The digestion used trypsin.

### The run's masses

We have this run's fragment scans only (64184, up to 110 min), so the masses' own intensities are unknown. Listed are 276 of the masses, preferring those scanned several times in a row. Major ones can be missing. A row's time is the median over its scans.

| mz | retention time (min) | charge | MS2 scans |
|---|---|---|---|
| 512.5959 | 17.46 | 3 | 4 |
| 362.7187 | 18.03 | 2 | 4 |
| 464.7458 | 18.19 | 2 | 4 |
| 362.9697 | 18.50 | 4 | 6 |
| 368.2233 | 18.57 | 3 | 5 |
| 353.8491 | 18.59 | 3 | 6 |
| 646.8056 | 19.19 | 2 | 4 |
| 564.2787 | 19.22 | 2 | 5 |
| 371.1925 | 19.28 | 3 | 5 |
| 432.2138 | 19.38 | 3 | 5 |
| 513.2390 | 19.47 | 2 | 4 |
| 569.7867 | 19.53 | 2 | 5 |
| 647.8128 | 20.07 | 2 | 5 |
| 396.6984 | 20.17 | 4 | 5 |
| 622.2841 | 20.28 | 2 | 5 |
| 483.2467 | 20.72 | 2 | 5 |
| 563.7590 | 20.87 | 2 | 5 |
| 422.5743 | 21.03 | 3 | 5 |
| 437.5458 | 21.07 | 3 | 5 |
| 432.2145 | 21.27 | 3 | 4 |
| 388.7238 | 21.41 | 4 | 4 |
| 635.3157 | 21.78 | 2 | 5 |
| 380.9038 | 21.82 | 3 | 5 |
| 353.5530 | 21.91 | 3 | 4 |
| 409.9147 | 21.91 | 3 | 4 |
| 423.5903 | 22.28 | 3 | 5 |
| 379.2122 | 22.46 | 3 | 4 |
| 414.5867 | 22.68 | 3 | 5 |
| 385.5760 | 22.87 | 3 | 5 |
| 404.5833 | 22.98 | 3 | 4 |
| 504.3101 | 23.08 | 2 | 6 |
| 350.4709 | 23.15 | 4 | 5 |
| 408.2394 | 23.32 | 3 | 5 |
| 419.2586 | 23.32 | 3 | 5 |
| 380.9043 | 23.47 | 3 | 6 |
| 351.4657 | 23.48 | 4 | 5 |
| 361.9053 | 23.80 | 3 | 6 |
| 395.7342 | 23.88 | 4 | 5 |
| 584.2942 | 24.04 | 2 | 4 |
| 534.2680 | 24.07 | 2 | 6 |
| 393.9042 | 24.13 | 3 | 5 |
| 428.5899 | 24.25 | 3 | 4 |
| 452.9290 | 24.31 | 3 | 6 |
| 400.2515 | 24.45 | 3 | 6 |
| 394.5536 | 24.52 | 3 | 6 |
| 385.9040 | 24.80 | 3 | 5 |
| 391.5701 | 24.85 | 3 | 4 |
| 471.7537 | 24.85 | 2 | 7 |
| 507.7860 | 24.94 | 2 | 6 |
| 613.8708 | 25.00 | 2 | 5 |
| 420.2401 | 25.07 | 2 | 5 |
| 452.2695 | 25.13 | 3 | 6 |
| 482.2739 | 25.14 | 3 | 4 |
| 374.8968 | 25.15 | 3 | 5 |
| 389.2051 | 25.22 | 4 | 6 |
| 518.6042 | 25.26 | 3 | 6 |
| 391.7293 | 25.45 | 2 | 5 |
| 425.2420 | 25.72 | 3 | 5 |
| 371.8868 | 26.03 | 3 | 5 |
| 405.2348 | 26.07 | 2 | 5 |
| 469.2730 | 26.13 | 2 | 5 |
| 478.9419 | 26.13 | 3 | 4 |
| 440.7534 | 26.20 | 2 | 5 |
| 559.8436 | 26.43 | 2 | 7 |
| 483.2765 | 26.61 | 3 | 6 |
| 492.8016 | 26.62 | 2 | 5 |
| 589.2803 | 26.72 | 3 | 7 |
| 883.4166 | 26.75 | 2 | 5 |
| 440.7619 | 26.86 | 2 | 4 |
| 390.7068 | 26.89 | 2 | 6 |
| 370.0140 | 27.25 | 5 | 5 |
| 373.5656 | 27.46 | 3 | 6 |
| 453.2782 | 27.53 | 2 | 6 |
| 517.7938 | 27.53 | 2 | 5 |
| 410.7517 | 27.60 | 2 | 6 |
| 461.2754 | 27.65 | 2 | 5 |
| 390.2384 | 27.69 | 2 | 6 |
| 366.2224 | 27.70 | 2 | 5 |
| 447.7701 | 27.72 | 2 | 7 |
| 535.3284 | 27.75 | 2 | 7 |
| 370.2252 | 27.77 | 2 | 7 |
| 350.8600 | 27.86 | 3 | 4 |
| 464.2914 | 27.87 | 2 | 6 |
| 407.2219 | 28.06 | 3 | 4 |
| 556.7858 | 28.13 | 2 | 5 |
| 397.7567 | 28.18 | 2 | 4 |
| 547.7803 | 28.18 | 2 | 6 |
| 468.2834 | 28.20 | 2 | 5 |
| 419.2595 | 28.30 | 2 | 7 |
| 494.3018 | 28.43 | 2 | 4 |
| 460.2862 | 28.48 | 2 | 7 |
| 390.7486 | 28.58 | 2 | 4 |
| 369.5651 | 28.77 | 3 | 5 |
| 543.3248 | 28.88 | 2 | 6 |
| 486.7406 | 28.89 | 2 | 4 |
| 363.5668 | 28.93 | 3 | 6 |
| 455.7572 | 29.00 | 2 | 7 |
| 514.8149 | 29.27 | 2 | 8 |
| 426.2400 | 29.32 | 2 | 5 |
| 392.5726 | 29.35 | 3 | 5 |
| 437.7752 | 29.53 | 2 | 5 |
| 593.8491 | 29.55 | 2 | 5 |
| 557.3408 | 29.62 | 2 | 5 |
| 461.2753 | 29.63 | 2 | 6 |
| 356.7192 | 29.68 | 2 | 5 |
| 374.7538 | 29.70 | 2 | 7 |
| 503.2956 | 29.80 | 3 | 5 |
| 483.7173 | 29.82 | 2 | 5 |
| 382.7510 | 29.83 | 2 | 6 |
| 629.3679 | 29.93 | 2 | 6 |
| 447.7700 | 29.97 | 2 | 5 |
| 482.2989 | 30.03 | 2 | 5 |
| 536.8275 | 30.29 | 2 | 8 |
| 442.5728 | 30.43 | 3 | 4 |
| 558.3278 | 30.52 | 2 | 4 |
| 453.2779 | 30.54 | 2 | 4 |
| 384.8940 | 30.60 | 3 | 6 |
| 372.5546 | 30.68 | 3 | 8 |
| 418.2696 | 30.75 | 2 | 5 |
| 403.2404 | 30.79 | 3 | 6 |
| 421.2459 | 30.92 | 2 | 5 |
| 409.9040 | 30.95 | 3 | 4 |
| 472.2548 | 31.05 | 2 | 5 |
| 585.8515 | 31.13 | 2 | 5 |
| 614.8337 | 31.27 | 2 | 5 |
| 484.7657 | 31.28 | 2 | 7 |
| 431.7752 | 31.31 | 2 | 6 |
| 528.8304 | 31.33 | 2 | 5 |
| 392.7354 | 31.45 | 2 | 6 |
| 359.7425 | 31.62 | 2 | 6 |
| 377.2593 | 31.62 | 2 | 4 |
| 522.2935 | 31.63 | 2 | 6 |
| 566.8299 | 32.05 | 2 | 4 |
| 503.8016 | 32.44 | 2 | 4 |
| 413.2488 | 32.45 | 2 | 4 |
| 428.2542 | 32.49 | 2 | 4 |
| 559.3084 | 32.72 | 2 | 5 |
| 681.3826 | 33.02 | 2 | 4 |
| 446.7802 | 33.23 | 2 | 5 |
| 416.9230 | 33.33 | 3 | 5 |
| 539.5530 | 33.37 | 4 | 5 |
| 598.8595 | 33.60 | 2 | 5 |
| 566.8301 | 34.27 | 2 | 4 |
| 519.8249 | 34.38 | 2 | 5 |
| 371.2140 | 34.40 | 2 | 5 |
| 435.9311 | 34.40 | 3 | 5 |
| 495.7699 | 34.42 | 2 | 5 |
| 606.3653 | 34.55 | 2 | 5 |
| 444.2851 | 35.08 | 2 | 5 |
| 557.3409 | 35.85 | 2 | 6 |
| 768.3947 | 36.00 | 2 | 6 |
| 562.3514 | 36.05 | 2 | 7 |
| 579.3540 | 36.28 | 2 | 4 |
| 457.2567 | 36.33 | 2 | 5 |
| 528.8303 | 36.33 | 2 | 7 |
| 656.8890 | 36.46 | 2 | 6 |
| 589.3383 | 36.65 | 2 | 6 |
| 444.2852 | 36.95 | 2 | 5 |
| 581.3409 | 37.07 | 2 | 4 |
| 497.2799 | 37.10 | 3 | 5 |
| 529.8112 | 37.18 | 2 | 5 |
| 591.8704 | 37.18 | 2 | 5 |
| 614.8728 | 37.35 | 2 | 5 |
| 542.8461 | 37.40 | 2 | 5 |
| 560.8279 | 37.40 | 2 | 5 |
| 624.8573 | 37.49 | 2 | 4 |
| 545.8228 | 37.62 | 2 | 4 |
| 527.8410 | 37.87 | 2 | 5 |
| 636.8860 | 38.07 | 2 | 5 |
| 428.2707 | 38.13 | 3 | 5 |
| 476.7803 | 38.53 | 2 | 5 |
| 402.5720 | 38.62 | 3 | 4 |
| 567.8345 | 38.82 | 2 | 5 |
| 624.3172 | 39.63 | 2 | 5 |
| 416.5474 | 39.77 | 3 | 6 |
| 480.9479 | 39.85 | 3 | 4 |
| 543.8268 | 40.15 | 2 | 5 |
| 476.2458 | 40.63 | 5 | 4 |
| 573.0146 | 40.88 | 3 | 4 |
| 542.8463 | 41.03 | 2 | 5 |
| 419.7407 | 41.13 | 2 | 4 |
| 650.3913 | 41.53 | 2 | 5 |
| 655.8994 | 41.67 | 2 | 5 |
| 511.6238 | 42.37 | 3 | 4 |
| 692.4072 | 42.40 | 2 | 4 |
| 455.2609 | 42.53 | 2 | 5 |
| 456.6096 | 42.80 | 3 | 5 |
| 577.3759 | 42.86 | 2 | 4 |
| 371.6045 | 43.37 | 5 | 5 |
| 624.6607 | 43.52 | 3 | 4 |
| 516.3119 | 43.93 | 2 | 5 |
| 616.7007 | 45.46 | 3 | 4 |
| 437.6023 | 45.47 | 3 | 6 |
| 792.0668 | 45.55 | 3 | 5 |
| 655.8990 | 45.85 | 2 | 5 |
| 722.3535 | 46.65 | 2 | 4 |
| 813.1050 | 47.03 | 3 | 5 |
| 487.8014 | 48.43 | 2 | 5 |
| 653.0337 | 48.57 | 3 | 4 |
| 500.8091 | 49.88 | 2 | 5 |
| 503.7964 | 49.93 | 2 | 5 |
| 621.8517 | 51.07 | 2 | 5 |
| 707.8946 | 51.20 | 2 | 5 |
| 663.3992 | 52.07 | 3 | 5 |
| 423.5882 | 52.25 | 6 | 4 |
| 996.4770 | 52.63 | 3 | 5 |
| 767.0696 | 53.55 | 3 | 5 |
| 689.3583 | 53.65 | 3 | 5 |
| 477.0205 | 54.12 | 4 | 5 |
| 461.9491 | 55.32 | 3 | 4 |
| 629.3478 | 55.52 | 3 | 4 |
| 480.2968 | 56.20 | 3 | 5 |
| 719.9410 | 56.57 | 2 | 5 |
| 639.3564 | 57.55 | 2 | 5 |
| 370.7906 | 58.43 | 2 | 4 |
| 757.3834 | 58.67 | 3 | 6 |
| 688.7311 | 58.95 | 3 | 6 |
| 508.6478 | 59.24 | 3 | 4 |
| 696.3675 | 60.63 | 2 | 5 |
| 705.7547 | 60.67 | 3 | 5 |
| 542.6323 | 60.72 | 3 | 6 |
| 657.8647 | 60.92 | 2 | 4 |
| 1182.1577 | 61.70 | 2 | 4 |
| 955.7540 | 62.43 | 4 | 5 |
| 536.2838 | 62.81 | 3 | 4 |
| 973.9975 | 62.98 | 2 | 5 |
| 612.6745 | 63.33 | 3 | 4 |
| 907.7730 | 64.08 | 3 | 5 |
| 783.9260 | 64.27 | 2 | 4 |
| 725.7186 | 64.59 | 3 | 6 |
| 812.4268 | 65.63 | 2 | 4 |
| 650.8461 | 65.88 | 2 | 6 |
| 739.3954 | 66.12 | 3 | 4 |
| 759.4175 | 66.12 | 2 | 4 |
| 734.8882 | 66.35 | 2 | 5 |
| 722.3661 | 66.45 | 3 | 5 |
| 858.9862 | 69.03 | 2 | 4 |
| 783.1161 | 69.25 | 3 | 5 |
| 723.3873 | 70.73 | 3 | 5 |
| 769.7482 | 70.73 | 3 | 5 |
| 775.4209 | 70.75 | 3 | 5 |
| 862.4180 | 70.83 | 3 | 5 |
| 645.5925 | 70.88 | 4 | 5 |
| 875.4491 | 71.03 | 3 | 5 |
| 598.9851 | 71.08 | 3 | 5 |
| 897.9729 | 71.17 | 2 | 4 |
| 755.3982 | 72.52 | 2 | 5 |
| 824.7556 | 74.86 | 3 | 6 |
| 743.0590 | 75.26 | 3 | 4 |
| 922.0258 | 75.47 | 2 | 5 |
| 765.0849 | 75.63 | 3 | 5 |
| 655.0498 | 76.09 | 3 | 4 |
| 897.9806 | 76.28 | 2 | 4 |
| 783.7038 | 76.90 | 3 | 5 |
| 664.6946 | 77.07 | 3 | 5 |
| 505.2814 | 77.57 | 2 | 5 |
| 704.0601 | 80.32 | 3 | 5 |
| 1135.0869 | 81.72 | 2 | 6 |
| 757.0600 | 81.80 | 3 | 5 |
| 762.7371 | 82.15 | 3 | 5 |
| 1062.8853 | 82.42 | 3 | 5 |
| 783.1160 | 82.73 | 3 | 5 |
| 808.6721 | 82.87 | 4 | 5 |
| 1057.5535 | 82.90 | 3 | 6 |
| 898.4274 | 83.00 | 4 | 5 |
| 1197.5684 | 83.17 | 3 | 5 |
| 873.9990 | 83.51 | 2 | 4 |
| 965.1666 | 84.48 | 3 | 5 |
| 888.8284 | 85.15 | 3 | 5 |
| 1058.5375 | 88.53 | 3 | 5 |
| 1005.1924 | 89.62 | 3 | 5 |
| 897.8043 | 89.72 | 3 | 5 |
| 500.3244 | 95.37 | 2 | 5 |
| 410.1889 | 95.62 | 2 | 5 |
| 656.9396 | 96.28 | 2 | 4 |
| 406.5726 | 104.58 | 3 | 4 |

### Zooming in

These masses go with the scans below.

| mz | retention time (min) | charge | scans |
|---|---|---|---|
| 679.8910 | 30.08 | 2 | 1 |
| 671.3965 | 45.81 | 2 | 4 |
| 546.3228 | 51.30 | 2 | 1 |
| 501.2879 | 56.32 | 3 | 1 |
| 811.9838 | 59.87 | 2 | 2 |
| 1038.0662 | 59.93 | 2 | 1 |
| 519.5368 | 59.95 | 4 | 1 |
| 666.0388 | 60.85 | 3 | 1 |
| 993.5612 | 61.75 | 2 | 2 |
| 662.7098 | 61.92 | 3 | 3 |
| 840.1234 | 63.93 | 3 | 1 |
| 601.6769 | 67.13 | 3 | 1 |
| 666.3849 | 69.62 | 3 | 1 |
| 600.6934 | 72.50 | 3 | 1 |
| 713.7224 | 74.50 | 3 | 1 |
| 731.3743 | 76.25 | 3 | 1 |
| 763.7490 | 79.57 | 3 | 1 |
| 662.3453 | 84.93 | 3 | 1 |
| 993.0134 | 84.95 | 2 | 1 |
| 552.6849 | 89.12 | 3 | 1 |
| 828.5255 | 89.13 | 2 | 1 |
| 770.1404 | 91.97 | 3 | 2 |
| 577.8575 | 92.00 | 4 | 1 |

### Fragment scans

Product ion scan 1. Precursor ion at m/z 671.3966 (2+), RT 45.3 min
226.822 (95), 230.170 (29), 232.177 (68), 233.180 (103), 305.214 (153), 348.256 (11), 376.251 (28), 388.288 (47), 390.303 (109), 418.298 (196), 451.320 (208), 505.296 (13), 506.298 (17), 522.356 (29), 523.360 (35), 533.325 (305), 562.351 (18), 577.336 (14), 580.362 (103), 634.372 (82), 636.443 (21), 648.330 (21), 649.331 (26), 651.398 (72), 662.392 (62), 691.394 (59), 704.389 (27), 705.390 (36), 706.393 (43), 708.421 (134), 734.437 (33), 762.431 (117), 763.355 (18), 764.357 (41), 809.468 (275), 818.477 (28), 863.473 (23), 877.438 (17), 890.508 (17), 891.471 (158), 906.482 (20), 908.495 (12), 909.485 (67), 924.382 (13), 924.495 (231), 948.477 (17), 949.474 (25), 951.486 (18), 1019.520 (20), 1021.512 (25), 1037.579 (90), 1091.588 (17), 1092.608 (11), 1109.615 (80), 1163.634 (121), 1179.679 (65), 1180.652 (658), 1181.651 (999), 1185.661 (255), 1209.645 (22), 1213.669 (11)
Best match: (+304.21)-IDTGAEK(+304.21)
Confidence: 99%
Matched peaks: b2 533.325, y5 809.468, y6 924.495, y1 451.320, b1 418.298, b6 891.471, intact tag 305.214, y4 708.421, b5 762.431, a1 390.303, y2 580.362, b3 634.372, y3 651.398, prec-18^2 662.392, b4 691.394, a5 734.437, a6 863.473, y6-18 906.482, y2-18 562.351

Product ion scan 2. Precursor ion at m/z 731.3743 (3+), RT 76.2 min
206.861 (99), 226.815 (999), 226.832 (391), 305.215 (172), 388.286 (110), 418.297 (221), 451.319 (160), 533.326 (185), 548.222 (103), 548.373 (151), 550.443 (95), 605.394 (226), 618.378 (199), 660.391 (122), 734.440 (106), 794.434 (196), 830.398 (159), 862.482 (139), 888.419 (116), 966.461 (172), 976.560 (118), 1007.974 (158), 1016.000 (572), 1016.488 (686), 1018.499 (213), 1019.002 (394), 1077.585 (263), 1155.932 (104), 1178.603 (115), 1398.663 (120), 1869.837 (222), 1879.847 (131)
Best match: no reliable match

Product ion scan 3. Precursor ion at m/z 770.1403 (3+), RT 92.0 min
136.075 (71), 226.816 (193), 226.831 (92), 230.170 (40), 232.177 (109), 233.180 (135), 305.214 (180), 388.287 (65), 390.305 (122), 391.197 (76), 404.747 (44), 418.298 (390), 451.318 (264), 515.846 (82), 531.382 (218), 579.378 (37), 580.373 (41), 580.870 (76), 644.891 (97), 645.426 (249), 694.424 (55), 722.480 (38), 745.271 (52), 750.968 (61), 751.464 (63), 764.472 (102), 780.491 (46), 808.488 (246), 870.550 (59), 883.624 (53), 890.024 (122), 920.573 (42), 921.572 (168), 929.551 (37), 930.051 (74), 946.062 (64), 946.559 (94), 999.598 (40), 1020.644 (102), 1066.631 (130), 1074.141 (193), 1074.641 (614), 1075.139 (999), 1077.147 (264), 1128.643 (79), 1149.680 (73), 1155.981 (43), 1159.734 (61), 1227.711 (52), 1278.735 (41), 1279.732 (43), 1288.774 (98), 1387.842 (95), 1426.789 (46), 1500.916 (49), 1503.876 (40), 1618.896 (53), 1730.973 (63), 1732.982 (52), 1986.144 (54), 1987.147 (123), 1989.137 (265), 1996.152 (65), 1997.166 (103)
Best match: (+304.21)-LINYLVEEFK(+304.21)K(+304.21)
Confidence: 99%
Matched peaks: b1 418.298, y1 451.318, b3 645.426, b4 808.488, b2 531.382, intact tag 305.214, b5 921.572, a1 390.305, prec-17^3 764.472, b6 1020.644, y5 1288.774, y5^2 644.891, y6 1387.842, y10^2 iso1 946.559, y3^2 515.846, internal INY 391.197, b10^2 iso1 930.051, b7 1149.680, Y immonium 136.075, y10^2 946.062, y7^2 iso1 751.464, y4 1159.734, y7^2 750.968, y6^2 694.424, y2 883.624, y7 1500.916, a4 780.491, b8 iso1 1279.732, b8 1278.735, y4^2 580.373, b10^2 929.551

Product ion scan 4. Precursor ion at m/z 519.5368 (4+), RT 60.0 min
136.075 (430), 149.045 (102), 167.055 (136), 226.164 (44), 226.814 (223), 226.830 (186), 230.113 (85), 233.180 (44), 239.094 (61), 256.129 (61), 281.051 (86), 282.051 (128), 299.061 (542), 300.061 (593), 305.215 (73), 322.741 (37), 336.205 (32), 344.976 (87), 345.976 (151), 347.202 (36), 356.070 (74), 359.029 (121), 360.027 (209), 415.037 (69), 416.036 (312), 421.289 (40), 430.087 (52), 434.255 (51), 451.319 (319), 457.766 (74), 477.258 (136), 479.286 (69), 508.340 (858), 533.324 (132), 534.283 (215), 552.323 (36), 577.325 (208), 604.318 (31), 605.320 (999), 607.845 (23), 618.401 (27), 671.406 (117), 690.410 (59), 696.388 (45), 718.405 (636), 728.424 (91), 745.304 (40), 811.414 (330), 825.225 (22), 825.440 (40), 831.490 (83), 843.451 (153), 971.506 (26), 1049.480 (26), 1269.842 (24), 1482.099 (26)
Best match: (+304.21)-GDGAILTATQN(+0.98)GYGK(+304.21)
Confidence: 90%
Matched peaks: b4 605.320, y2 508.340, b5 718.405, Y immonium 136.075, y1 451.319, b3 534.283, a4 577.325, y5 843.451, b2 477.258, y3 671.406, y4 728.424, internal TQ 230.113, b6 831.490, intact tag 305.215, a5 690.410, y1^2 226.164, y3^2 336.205, y6 971.506

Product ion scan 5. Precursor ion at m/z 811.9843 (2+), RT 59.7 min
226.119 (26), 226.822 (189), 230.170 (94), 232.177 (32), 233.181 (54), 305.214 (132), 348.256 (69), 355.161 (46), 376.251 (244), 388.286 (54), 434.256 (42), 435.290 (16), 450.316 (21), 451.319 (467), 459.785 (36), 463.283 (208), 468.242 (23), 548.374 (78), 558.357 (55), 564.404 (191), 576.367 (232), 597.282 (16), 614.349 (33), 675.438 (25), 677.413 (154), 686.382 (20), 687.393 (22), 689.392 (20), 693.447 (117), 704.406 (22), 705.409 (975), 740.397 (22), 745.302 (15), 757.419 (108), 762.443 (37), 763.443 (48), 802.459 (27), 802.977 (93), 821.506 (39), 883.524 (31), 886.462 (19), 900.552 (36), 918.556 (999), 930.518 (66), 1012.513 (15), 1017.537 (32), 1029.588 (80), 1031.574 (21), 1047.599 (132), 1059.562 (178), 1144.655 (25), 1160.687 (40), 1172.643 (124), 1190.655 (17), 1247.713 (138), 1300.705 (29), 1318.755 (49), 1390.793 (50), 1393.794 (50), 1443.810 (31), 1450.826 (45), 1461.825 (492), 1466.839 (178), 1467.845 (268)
Best match: (+304.21)-ASLEPQELK(+304.21)
Confidence: 99%
Matched peaks: y5 918.556, b4 705.409, y1 451.319, b1 376.251, b3 576.367, b2 463.283, y2 564.404, b7 1059.562, a4 677.413, y8 1247.713, y6 1047.599, intact tag 305.214, b8 1172.643, y3 693.447, prec-18^2 802.977, y6-18 1029.588, a3 548.374, a1 348.256, b6 930.518, b3-18 558.357, internal EPQ 355.161, y7 1160.687, y4 821.506, y5-18 900.552, y5^2 459.785, b5 802.459, internal PQ 226.119, a8 1144.655, y3-18 675.438, internal LEPQ 468.242, b4-18 687.393, a7 1031.574, a2 435.290

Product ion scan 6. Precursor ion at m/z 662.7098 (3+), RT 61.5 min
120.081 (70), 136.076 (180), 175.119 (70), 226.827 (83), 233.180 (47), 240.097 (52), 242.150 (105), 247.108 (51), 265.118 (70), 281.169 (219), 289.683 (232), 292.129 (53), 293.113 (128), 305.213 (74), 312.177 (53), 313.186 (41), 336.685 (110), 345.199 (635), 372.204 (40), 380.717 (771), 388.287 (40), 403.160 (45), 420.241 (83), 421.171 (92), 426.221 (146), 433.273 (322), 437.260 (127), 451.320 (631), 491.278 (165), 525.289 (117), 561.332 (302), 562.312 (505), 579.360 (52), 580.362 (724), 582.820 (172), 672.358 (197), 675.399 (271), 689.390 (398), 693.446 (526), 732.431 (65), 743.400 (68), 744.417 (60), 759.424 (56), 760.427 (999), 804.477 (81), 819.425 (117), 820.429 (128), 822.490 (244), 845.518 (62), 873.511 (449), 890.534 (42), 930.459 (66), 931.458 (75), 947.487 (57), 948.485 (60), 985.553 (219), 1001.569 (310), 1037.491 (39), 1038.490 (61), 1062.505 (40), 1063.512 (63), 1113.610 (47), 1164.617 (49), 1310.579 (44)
Best match: (+304.21)-QQQALQYELEK(+304.21)
Confidence: 99%
Matched peaks: b4 760.427, y2 580.362, y1 451.320, y3 693.446, b5 873.511, b3 689.390, b1 433.273, b6 1001.569, b2 561.332, y4 822.490, y5 985.553, b3-17 672.358, Y immonium 136.076, internal YE 293.113, internal LQ 242.150, internal QYE 421.171, y4-18 804.477, intact tag 305.213, internal YE-28 265.118, b4-17 743.400, a4 732.431, a5 845.518, internal QY 292.129, y6 1113.610, internal QYE-18 403.160, internal QAL 313.186

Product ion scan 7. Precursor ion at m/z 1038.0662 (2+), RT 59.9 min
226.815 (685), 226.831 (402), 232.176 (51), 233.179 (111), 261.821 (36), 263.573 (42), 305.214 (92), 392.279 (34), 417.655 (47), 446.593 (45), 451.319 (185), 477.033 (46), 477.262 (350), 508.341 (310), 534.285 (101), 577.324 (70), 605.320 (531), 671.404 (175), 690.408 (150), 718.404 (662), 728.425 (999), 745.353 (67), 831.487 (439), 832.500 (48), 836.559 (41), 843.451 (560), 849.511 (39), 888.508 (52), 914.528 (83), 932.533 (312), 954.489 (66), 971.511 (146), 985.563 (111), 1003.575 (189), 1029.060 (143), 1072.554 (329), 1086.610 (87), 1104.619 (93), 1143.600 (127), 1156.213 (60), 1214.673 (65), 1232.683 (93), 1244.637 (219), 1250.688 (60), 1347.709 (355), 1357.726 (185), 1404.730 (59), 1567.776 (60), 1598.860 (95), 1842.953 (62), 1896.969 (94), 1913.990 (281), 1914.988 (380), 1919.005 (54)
The same neutral mass as scan 4, at another charge and at about the same time. Recurring here: that scan's b5, b6, y1, y2, y3, y4, y5 and y6.
Best match: (+304.21)-GDGAILTATQN(+0.98)GYGK(+304.21)
Confidence: 99%
Matched peaks: y4 728.425, b5 718.404, y5 843.451, b4 605.320, b6 831.487, b11 1347.709, b2 477.262, y7 1072.554, b7 932.533, y2 508.341, y9 1244.637, b8 1003.575, y1 451.319, y10 1357.726, y3 671.404, a5 690.408, y6 971.511, prec-18^2 1029.060, y8 1143.600, b8-18 985.563, b3 534.285, y13 1598.860, b9 1104.619, b10 1232.683, intact tag 305.214, b9-18 1086.610, b7-18 914.528, a4 577.324, y6-17 954.489, b10-18 1214.673, b13 1567.776, b12 1404.730

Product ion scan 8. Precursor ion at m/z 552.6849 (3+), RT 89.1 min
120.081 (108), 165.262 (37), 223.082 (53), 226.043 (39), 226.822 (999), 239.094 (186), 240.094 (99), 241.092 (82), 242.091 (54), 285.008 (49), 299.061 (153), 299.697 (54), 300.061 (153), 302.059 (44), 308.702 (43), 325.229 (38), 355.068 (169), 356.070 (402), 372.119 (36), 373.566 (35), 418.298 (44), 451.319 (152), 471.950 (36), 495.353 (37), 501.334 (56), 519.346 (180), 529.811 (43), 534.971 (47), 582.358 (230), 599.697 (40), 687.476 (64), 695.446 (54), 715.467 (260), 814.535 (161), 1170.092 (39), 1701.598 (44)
Best match: (+304.21)-ITPVVFIMK(+304.21)
Confidence: 99%
Matched peaks: b4 715.467, y2 582.358, b2 519.346, b5 814.535, y1 451.319, F immonium 120.081, a4 687.476, b2-18 501.334, y3 695.446, b1 418.298

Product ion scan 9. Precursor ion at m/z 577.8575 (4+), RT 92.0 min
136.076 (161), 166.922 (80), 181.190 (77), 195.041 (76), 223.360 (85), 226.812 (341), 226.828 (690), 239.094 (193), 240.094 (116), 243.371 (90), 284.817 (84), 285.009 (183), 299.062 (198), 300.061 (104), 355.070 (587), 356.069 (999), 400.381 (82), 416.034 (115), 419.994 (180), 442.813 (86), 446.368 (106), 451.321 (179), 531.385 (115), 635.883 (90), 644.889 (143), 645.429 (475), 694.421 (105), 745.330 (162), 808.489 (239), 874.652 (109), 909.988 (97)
The same neutral mass as scan 3, at another charge and at about the same time. The peaks in common include scan 3's b2, b3, b4, y1, y5^2 and y6^2.
Best match: (+304.21)-LINYLVEEFK(+304.21)K(+304.21)
Confidence: 99%
Matched peaks: b3 645.429, b4 808.489, y1 451.321, Y immonium 136.076, y5^2 644.889, b2 531.385, y6^2 694.421, y5-18^2 635.883

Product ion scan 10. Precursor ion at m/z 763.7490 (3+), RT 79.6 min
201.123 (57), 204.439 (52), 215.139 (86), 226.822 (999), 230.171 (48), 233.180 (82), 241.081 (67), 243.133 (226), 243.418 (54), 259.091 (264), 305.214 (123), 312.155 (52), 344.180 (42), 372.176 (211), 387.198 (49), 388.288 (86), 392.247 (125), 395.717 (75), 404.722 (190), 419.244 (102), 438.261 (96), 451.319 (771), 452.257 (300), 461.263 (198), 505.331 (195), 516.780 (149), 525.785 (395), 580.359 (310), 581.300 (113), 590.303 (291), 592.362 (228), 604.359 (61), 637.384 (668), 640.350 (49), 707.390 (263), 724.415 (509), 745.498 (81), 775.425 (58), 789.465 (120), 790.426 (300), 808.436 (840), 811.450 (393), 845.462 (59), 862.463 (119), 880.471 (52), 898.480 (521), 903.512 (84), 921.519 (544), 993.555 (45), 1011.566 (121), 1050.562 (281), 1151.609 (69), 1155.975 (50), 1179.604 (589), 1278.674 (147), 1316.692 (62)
Best match: (+304.21)-SLSDTLEEVLSSSGEK(+304.21)
Confidence: 99%
Matched peaks: b5 808.436, y1 451.319, y3 637.384, b8 1179.604, b6 921.519, y6 898.480, y4 724.415, y5 811.450, y2 580.359, b5-18 790.426, b7 1050.562, internal EE 259.091, b4 707.390, b3 592.362, internal LE 243.133, internal LEE 372.176, b2 505.331, b9 1278.674, b1 392.247, intact tag 305.214, y7 1011.566, internal TL 215.139, b6-18 903.512, a8 1151.609, internal EE-18 241.081, internal LS 201.123, y6-18 880.471, y7-18 993.555, internal TLE 344.180

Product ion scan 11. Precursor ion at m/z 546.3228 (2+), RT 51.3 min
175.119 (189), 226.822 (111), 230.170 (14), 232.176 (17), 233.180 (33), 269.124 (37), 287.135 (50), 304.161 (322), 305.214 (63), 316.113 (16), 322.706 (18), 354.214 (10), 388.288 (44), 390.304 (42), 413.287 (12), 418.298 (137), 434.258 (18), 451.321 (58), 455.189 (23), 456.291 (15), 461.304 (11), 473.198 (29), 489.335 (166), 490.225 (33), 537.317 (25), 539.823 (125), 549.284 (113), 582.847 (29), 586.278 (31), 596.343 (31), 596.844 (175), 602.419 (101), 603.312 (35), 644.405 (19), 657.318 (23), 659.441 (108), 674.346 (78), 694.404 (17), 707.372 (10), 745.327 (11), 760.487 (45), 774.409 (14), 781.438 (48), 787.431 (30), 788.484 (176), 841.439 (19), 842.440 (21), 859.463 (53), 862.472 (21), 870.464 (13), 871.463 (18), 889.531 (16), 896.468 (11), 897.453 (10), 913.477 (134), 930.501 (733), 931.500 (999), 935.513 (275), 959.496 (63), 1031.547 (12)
Best match: (+304.21)-LALGEER
Confidence: 90%
Matched peaks: y2 304.161, y1 175.119, b5 788.484, b2 489.335, b1 418.298, b4 659.441, b3 602.419, y6 674.346, intact tag 305.214, y2-17 287.135, a5 760.487, a1 390.304, y5 603.312, y4 490.225, y5-17 586.278, y4-17 473.198, prec-18^2 537.317, y6-17 657.318, internal GEE 316.113

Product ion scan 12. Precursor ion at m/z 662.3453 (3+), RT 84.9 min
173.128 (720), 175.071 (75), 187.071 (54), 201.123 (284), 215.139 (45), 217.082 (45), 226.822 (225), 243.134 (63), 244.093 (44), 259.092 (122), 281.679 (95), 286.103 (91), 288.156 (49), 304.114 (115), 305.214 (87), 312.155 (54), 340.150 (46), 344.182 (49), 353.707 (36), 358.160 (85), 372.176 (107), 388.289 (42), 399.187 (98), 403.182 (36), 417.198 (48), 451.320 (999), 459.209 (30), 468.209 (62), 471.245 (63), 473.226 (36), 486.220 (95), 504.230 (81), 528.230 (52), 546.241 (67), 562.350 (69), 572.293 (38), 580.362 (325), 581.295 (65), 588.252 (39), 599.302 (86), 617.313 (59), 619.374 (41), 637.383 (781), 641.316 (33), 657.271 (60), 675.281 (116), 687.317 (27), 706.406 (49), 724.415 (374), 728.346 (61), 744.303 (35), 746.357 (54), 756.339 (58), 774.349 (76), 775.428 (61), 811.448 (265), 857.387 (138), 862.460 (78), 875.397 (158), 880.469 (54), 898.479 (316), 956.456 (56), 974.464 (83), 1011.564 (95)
Against scan 10, the neutral mass is about 304.21 Da lighter. Shared peaks include that scan's y1, y2, y3, y4, y5, y6 and y7. Moved by the same mass: scan 10's b2 to 201.123, b3 to 288.156, b4 to 403.182, b5 to 504.230, b6 to 617.313.
Best match: SLSDTLEEVLSSSGEK(+304.21)
Confidence: 99%
Matched peaks: y1 451.320, y3 637.383, a2 173.128, y4 724.415, y2 580.362, y6 898.479, b2 201.123, y5 811.448, b8 875.397, b8-18 857.387, internal EE 259.092, internal SDT 304.114, internal LEE 372.176, y7 1011.564, y2-18^2 281.679, b5-18 486.220, internal SDT-18 286.103, intact tag 305.214, b6-18 599.302, internal EEV 358.160, b9 974.464, b5 504.230, internal SS 175.071, y2-18 562.350, internal LEEV 471.245, internal LE 243.134, b7-18 728.346, b6 617.313, b9-18 956.456, internal GE 187.071, y6-18 880.469, b7 746.357, y4-18 706.406, internal TLE 344.182, b3 288.156, internal LSDT 417.198, internal EEV-18 340.150, internal TL 215.139, internal DT 217.082, y3-18 619.374, y4-18^2 353.707, b4 403.182, internal TLEE 473.226, internal DTLE 459.209

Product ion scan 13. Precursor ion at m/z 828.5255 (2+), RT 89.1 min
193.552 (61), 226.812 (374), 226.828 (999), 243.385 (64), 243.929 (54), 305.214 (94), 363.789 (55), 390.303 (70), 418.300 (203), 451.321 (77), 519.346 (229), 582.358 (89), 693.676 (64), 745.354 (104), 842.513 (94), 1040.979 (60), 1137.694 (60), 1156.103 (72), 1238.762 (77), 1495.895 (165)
Same neutral mass as scan 8, at another charge and at about the same time. The peaks in common include that scan's b1, b2, y1 and y2.
Best match: (+304.21)-ITPVVFIMK(+304.21)
Confidence: 99%
Matched peaks: b2 519.346, b1 418.300, intact tag 305.214, y4 842.513, y2 582.358, y1 451.321, y8 1238.762, a1 390.303, y7 1137.694

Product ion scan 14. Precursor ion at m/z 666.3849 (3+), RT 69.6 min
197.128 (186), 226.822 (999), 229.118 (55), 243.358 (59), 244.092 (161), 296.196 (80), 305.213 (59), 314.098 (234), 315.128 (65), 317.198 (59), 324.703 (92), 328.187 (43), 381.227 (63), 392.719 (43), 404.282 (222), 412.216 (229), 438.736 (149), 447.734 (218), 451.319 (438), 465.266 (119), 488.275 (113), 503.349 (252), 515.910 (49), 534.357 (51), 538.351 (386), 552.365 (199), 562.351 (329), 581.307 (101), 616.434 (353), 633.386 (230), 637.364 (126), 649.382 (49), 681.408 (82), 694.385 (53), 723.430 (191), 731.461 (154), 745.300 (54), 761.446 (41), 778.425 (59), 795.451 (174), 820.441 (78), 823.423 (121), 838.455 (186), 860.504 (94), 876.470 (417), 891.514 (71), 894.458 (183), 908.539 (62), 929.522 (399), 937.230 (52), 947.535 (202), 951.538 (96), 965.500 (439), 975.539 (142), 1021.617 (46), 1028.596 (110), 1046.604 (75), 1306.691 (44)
Best match: (+304.21)-VVIDESVIDGQSK(+304.21)
Confidence: 99%
Matched peaks: y1 451.319, b6-18 929.522, y2 538.351, b3 616.434, b2 503.349, b1 404.282, b6 947.535, y4 723.430, y5 838.455, b4 731.461, b7-18 1028.596, y6 951.538, b5 860.504, y3-18^2 324.703, y5-18 820.441, b7 1046.604, intact tag 305.213, y3-17 649.382, internal VID 328.187

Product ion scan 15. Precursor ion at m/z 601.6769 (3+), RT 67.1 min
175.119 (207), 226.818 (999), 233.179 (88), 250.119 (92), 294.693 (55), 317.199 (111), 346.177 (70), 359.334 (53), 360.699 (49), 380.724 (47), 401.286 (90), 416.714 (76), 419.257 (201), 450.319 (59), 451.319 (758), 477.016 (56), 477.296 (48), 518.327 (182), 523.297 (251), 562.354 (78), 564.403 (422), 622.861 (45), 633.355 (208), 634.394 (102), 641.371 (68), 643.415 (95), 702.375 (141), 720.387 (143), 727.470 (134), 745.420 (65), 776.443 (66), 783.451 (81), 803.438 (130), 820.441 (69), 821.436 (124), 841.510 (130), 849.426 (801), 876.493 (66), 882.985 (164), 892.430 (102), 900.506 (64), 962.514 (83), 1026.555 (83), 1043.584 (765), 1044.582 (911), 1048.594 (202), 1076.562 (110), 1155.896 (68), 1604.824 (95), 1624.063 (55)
Best match: (+304.21)-NVDSQ(+0.98)INYLK(+304.21)
Confidence: 99%
Matched peaks: b5 849.426, y1 451.319, y2 564.403, b3 633.355, b1 419.257, b2 518.327, b4 720.387, b4-18 702.375, y3 727.470, y4 841.510, a5 821.436, b7 1076.562, b6 962.514

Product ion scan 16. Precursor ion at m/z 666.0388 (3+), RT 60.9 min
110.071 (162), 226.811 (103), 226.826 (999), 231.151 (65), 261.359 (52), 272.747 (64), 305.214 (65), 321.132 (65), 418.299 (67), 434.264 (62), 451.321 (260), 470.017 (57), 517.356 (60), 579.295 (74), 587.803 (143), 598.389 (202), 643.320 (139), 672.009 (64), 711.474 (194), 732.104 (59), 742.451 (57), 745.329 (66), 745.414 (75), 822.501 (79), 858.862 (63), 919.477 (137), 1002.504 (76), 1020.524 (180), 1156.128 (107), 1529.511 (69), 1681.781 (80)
Best match: (+304.21)-EELNETHQLFK(+304.21)
Confidence: 95%
Matched peaks: y1 451.321, y2 598.389, y3 711.474, b6 1020.524, H immonium 110.071, b8^2 643.320, b5 919.477, y4-17 822.501, b6-18 1002.504, b7^2 579.295, intact tag 305.214, b1 434.264

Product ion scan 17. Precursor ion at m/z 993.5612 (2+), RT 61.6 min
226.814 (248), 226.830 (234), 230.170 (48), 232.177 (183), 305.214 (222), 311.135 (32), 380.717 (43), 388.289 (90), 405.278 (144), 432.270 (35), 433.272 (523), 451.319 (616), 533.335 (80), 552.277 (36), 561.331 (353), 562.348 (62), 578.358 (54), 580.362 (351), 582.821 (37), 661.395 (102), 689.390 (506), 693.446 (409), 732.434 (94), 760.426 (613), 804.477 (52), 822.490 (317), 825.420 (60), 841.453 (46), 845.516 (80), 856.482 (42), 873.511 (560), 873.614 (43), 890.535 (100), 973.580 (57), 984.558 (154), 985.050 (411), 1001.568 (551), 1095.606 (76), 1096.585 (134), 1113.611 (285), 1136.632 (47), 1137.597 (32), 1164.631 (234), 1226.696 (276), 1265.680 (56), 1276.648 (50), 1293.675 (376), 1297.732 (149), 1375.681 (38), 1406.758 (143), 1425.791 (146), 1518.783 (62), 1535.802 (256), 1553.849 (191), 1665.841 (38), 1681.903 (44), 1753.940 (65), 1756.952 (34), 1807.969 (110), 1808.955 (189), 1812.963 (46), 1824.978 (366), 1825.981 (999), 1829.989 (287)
The same neutral mass as scan 6, at another charge and at about the same time. Shared peaks include that scan's b4, b5, b6, y1, y2, y3, y4 and y6.
Best match: (+304.21)-QQQALQYELEK(+304.21)
Confidence: 99%
Matched peaks: y1 451.319, b4 760.426, b5 873.511, b6 1001.568, b1 433.272, b3 689.390, prec-17^2 985.050, y3 693.446, b8 1293.675, b2 561.331, y2 580.362, y4 822.490, y6 1113.611, y7 1226.696, b10 1535.802, b7 1164.631, intact tag 305.214, y10 1553.849, prec-18^2 984.558, y8 1297.732, y9 1425.791, a1 405.278, b9 1406.758, y6-17 1096.585, a3 661.395, a4 732.434, a2 533.335, a5 845.516, y6-18 1095.606, b10-17 1518.783, y2-18 562.348, a6 973.580, a8 1265.680, y4-18 804.477, b8-17 1276.648, a7 1136.632, b5-17 856.482

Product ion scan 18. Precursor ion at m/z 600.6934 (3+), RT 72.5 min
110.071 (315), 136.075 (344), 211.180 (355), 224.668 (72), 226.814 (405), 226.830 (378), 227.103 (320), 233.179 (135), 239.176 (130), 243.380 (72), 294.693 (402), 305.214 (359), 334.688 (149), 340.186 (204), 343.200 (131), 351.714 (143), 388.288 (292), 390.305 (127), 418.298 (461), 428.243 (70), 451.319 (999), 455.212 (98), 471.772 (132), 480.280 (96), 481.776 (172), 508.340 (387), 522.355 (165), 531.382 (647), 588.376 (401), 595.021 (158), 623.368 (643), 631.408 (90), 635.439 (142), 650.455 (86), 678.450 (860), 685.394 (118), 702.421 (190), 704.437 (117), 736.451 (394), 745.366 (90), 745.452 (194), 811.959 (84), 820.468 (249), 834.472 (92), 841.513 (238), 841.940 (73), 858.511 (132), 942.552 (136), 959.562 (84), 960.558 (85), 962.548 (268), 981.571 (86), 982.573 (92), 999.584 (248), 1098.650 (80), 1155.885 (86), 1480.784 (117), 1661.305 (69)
Best match: (+304.21)-ILFYTGVNHK(+304.21)
Confidence: 99%
Matched peaks: y1 451.319, b3 678.450, b2 531.382, b1 418.298, y2^2 294.693, y2 588.376, intact tag 305.214, Y immonium 136.075, H immonium 110.071, b6 999.584, b4 841.513, y3 702.421, prec-17^3 595.021, y3^2 351.714, b5 942.552, y6-17^2 471.772, y5 858.511, y3-17^2 343.200, a1 390.305, y3-17 685.394, y6^2 480.280, b6-18 iso1 982.573, a3 650.455, b6-18 981.571, y6 iso1 960.558, y6 959.562, b7 1098.650

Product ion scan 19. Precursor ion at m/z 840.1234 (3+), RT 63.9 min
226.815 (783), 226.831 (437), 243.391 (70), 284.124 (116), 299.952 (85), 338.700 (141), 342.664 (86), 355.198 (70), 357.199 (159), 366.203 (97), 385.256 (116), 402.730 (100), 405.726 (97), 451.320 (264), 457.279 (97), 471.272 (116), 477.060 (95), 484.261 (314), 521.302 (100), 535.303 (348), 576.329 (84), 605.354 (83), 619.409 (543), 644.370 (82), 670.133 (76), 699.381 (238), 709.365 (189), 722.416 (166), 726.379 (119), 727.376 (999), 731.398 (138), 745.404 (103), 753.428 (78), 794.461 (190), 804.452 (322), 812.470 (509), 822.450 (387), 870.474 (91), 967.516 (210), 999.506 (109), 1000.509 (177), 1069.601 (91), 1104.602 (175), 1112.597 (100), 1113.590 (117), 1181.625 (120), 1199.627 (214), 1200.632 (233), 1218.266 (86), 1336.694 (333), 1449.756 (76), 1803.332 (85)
Best match: (+304.21)-THTSPIQIHSLENEELPLR
Confidence: 99%
Matched peaks: b7^2 535.303, y11 1336.694, y10 iso1 1200.632, y10 1199.627, b4-18^2 357.199, b4 731.398, y10-18 1181.625, b6^2 471.272, y3 385.256, y8 999.506, y9 1112.597, b5-18^2 405.726, b4^2 366.203, y7 870.474, b7 1069.601, b3 644.370, y12 1449.756

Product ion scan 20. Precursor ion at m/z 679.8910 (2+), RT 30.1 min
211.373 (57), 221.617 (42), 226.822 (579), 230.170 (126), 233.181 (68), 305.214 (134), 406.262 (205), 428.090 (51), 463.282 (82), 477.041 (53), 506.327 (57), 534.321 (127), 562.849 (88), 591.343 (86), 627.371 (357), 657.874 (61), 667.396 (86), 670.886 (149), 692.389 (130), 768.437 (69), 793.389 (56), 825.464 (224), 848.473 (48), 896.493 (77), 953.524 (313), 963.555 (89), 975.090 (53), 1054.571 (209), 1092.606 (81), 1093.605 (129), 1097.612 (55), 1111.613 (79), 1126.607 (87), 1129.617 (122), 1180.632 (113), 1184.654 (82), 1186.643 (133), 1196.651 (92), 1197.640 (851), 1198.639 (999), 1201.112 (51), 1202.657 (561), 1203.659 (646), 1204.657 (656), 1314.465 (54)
Best match: (+304.21)-TGAGTK(+304.21)ES
Confidence: 99%
Matched peaks: b7^2 627.371, y7 953.524, y5 825.464, b1 406.262, prec-18^2 670.886, intact tag 305.214, b5 692.389, b3 534.321, b6^2 562.849, b4 591.343, y3 667.396, b2 463.282, y6 896.493, y4 768.437, a3 506.327

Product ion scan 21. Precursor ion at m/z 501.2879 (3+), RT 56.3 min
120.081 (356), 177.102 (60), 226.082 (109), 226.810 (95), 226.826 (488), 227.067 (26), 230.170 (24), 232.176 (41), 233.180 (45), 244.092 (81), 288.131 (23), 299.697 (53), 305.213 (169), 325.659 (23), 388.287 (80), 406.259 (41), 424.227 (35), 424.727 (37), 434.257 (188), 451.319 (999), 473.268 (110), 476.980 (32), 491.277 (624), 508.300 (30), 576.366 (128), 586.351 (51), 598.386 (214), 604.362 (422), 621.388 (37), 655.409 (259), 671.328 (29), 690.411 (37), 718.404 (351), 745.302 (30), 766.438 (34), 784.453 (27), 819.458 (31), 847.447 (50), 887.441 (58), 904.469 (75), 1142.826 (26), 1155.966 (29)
Best match: (+304.21)-EGLNEGFK(+304.21)
Confidence: 99%
Matched peaks: y1 451.319, b2 491.277, b3 604.362, F immonium 120.081, b4 718.404, y3 655.409, y2 598.386, b1 434.257, intact tag 305.213, a3 576.366, b2-18 473.268, internal NE-18 226.082, internal NE 244.092, b6 904.469, b6-17 887.441, y2^2 299.697, b3-18 586.351, b5 847.447, a1 406.259, a4 690.411, y4-18 766.438, y4 784.453

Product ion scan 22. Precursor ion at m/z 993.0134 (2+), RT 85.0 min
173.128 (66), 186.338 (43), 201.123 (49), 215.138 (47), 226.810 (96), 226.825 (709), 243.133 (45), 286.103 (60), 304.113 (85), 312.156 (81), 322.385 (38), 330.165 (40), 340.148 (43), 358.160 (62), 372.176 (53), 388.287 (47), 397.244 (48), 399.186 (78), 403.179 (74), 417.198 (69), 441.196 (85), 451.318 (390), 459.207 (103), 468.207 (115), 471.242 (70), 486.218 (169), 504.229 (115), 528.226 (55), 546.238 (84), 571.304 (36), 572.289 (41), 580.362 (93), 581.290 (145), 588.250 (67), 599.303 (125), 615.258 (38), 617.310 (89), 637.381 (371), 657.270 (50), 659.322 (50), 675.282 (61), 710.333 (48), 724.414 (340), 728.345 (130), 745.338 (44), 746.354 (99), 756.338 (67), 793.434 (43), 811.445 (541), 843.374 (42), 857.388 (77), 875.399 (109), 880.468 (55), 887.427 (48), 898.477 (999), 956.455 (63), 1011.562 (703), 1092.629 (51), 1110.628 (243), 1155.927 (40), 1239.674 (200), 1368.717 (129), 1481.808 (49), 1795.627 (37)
Same neutral mass as scan 12, at another charge and at about the same time. Shared peaks include scan 12's b8, y1, y2, y3, y4, y5, y6 and y7.
Best match: SLSDTLEEVLSSSGEK(+304.21)
Confidence: 99%
Matched peaks: y6 898.477, y7 1011.562, y5 811.445, y1 451.318, y3 637.381, y4 724.414, y8 1110.628, y9 1239.674, b5-18 486.218, b7-18 728.345, y10 1368.717, b6-18 599.303, b5 504.229, b8 875.399, internal DTLE 459.207, b7 746.354, y2 580.362, b6 617.310, internal SDT 304.113, internal DTL-18 312.156, b8-18 857.388, b4 403.179, internal LEEV 471.242, internal LSDT 417.198, a2 173.128, b9-18 956.455, internal EEV 358.160, internal SDT-18 286.103, y6-18 880.468, internal LEE 372.176, y8-18 1092.629, y11 1481.808, b2 201.123, internal TL 215.138, internal LE 243.133, internal EEV-18 340.148, y5-18 793.434, internal DTL 330.165

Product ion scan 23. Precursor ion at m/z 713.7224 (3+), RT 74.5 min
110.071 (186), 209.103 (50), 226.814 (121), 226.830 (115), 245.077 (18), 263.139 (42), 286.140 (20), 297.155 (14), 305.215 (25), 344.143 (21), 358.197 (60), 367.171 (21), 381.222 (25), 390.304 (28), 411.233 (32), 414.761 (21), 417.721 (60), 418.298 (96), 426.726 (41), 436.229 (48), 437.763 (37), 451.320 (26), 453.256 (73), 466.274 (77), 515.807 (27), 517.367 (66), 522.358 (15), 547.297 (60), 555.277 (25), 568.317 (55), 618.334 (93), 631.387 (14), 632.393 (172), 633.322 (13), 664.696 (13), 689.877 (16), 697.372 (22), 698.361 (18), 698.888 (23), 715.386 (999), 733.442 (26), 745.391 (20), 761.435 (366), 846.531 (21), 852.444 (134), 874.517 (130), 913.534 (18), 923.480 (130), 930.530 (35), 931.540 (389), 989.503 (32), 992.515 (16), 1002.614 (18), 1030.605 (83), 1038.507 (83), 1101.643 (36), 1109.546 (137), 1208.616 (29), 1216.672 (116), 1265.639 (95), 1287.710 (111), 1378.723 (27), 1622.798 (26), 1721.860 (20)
Best match: (+304.21)-IVDELGVADAHPAGARPF
Confidence: 99%
Matched peaks: y7 715.386, b6 931.540, b4 761.435, H immonium 110.071, b3 632.393, y11 1109.546, y8 852.444, b5 874.517, y9 923.480, b9 1216.672, b10 1287.710, b1 418.298, y13 1265.639, y6 618.334, b7 1030.605, y10 1038.507, internal PAGAR 453.256, b2 517.367, y7^2 358.197, y5 547.297, internal AH 209.103, y2 263.139, y8^2 426.726, b8 1101.643, y12 1208.616, a1 390.304, y14 1378.723, a4 733.442, y16 1622.798, y11^2 555.277, intact tag 305.215, internal VDE 344.143, internal VAD 286.140, y17 1721.860, y7-17 698.361, internal DE 245.077, a7 1002.614, b6-18 913.534, internal PAGA 297.155, y13^2 633.322

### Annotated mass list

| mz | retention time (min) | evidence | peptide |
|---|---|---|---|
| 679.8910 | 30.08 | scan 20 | (+304.21)-TGAGTK(+304.21)ES |
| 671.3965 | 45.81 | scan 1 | (+304.21)-IDTGAEK(+304.21) |
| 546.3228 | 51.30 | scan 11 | (+304.21)-LALGEER |
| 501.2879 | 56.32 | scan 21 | (+304.21)-EGLNEGFK(+304.21) |
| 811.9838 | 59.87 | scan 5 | (+304.21)-ASLEPQELK(+304.21) |
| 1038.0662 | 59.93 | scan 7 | (+304.21)-GDGAILTATQN(+0.98)GYGK(+304.21) |
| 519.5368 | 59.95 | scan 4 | (+304.21)-GDGAILTATQN(+0.98)GYGK(+304.21) |
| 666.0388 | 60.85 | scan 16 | (+304.21)-EELNETHQLFK(+304.21) |
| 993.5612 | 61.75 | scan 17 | (+304.21)-QQQALQYELEK(+304.21) |
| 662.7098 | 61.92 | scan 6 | (+304.21)-QQQALQYELEK(+304.21) |
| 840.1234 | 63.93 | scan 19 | (+304.21)-THTSPIQIHSLENEELPLR |
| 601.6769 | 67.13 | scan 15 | (+304.21)-NVDSQ(+0.98)INYLK(+304.21) |
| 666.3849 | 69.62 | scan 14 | (+304.21)-VVIDESVIDGQSK(+304.21) |
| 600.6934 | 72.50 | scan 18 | (+304.21)-ILFYTGVNHK(+304.21) |
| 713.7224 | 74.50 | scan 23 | (+304.21)-IVDELGVADAHPAGARPF |
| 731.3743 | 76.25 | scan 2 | unknown |
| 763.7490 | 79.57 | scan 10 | (+304.21)-SLSDTLEEVLSSSGEK(+304.21) |
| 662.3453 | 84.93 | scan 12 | SLSDTLEEVLSSSGEK(+304.21) |
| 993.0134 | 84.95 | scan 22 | SLSDTLEEVLSSSGEK(+304.21) |
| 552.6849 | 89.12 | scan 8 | (+304.21)-ITPVVFIMK(+304.21) |
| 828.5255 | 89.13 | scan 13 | (+304.21)-ITPVVFIMK(+304.21) |
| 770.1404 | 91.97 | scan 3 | (+304.21)-LINYLVEEFK(+304.21)K(+304.21) |
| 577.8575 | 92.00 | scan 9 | (+304.21)-LINYLVEEFK(+304.21)K(+304.21) |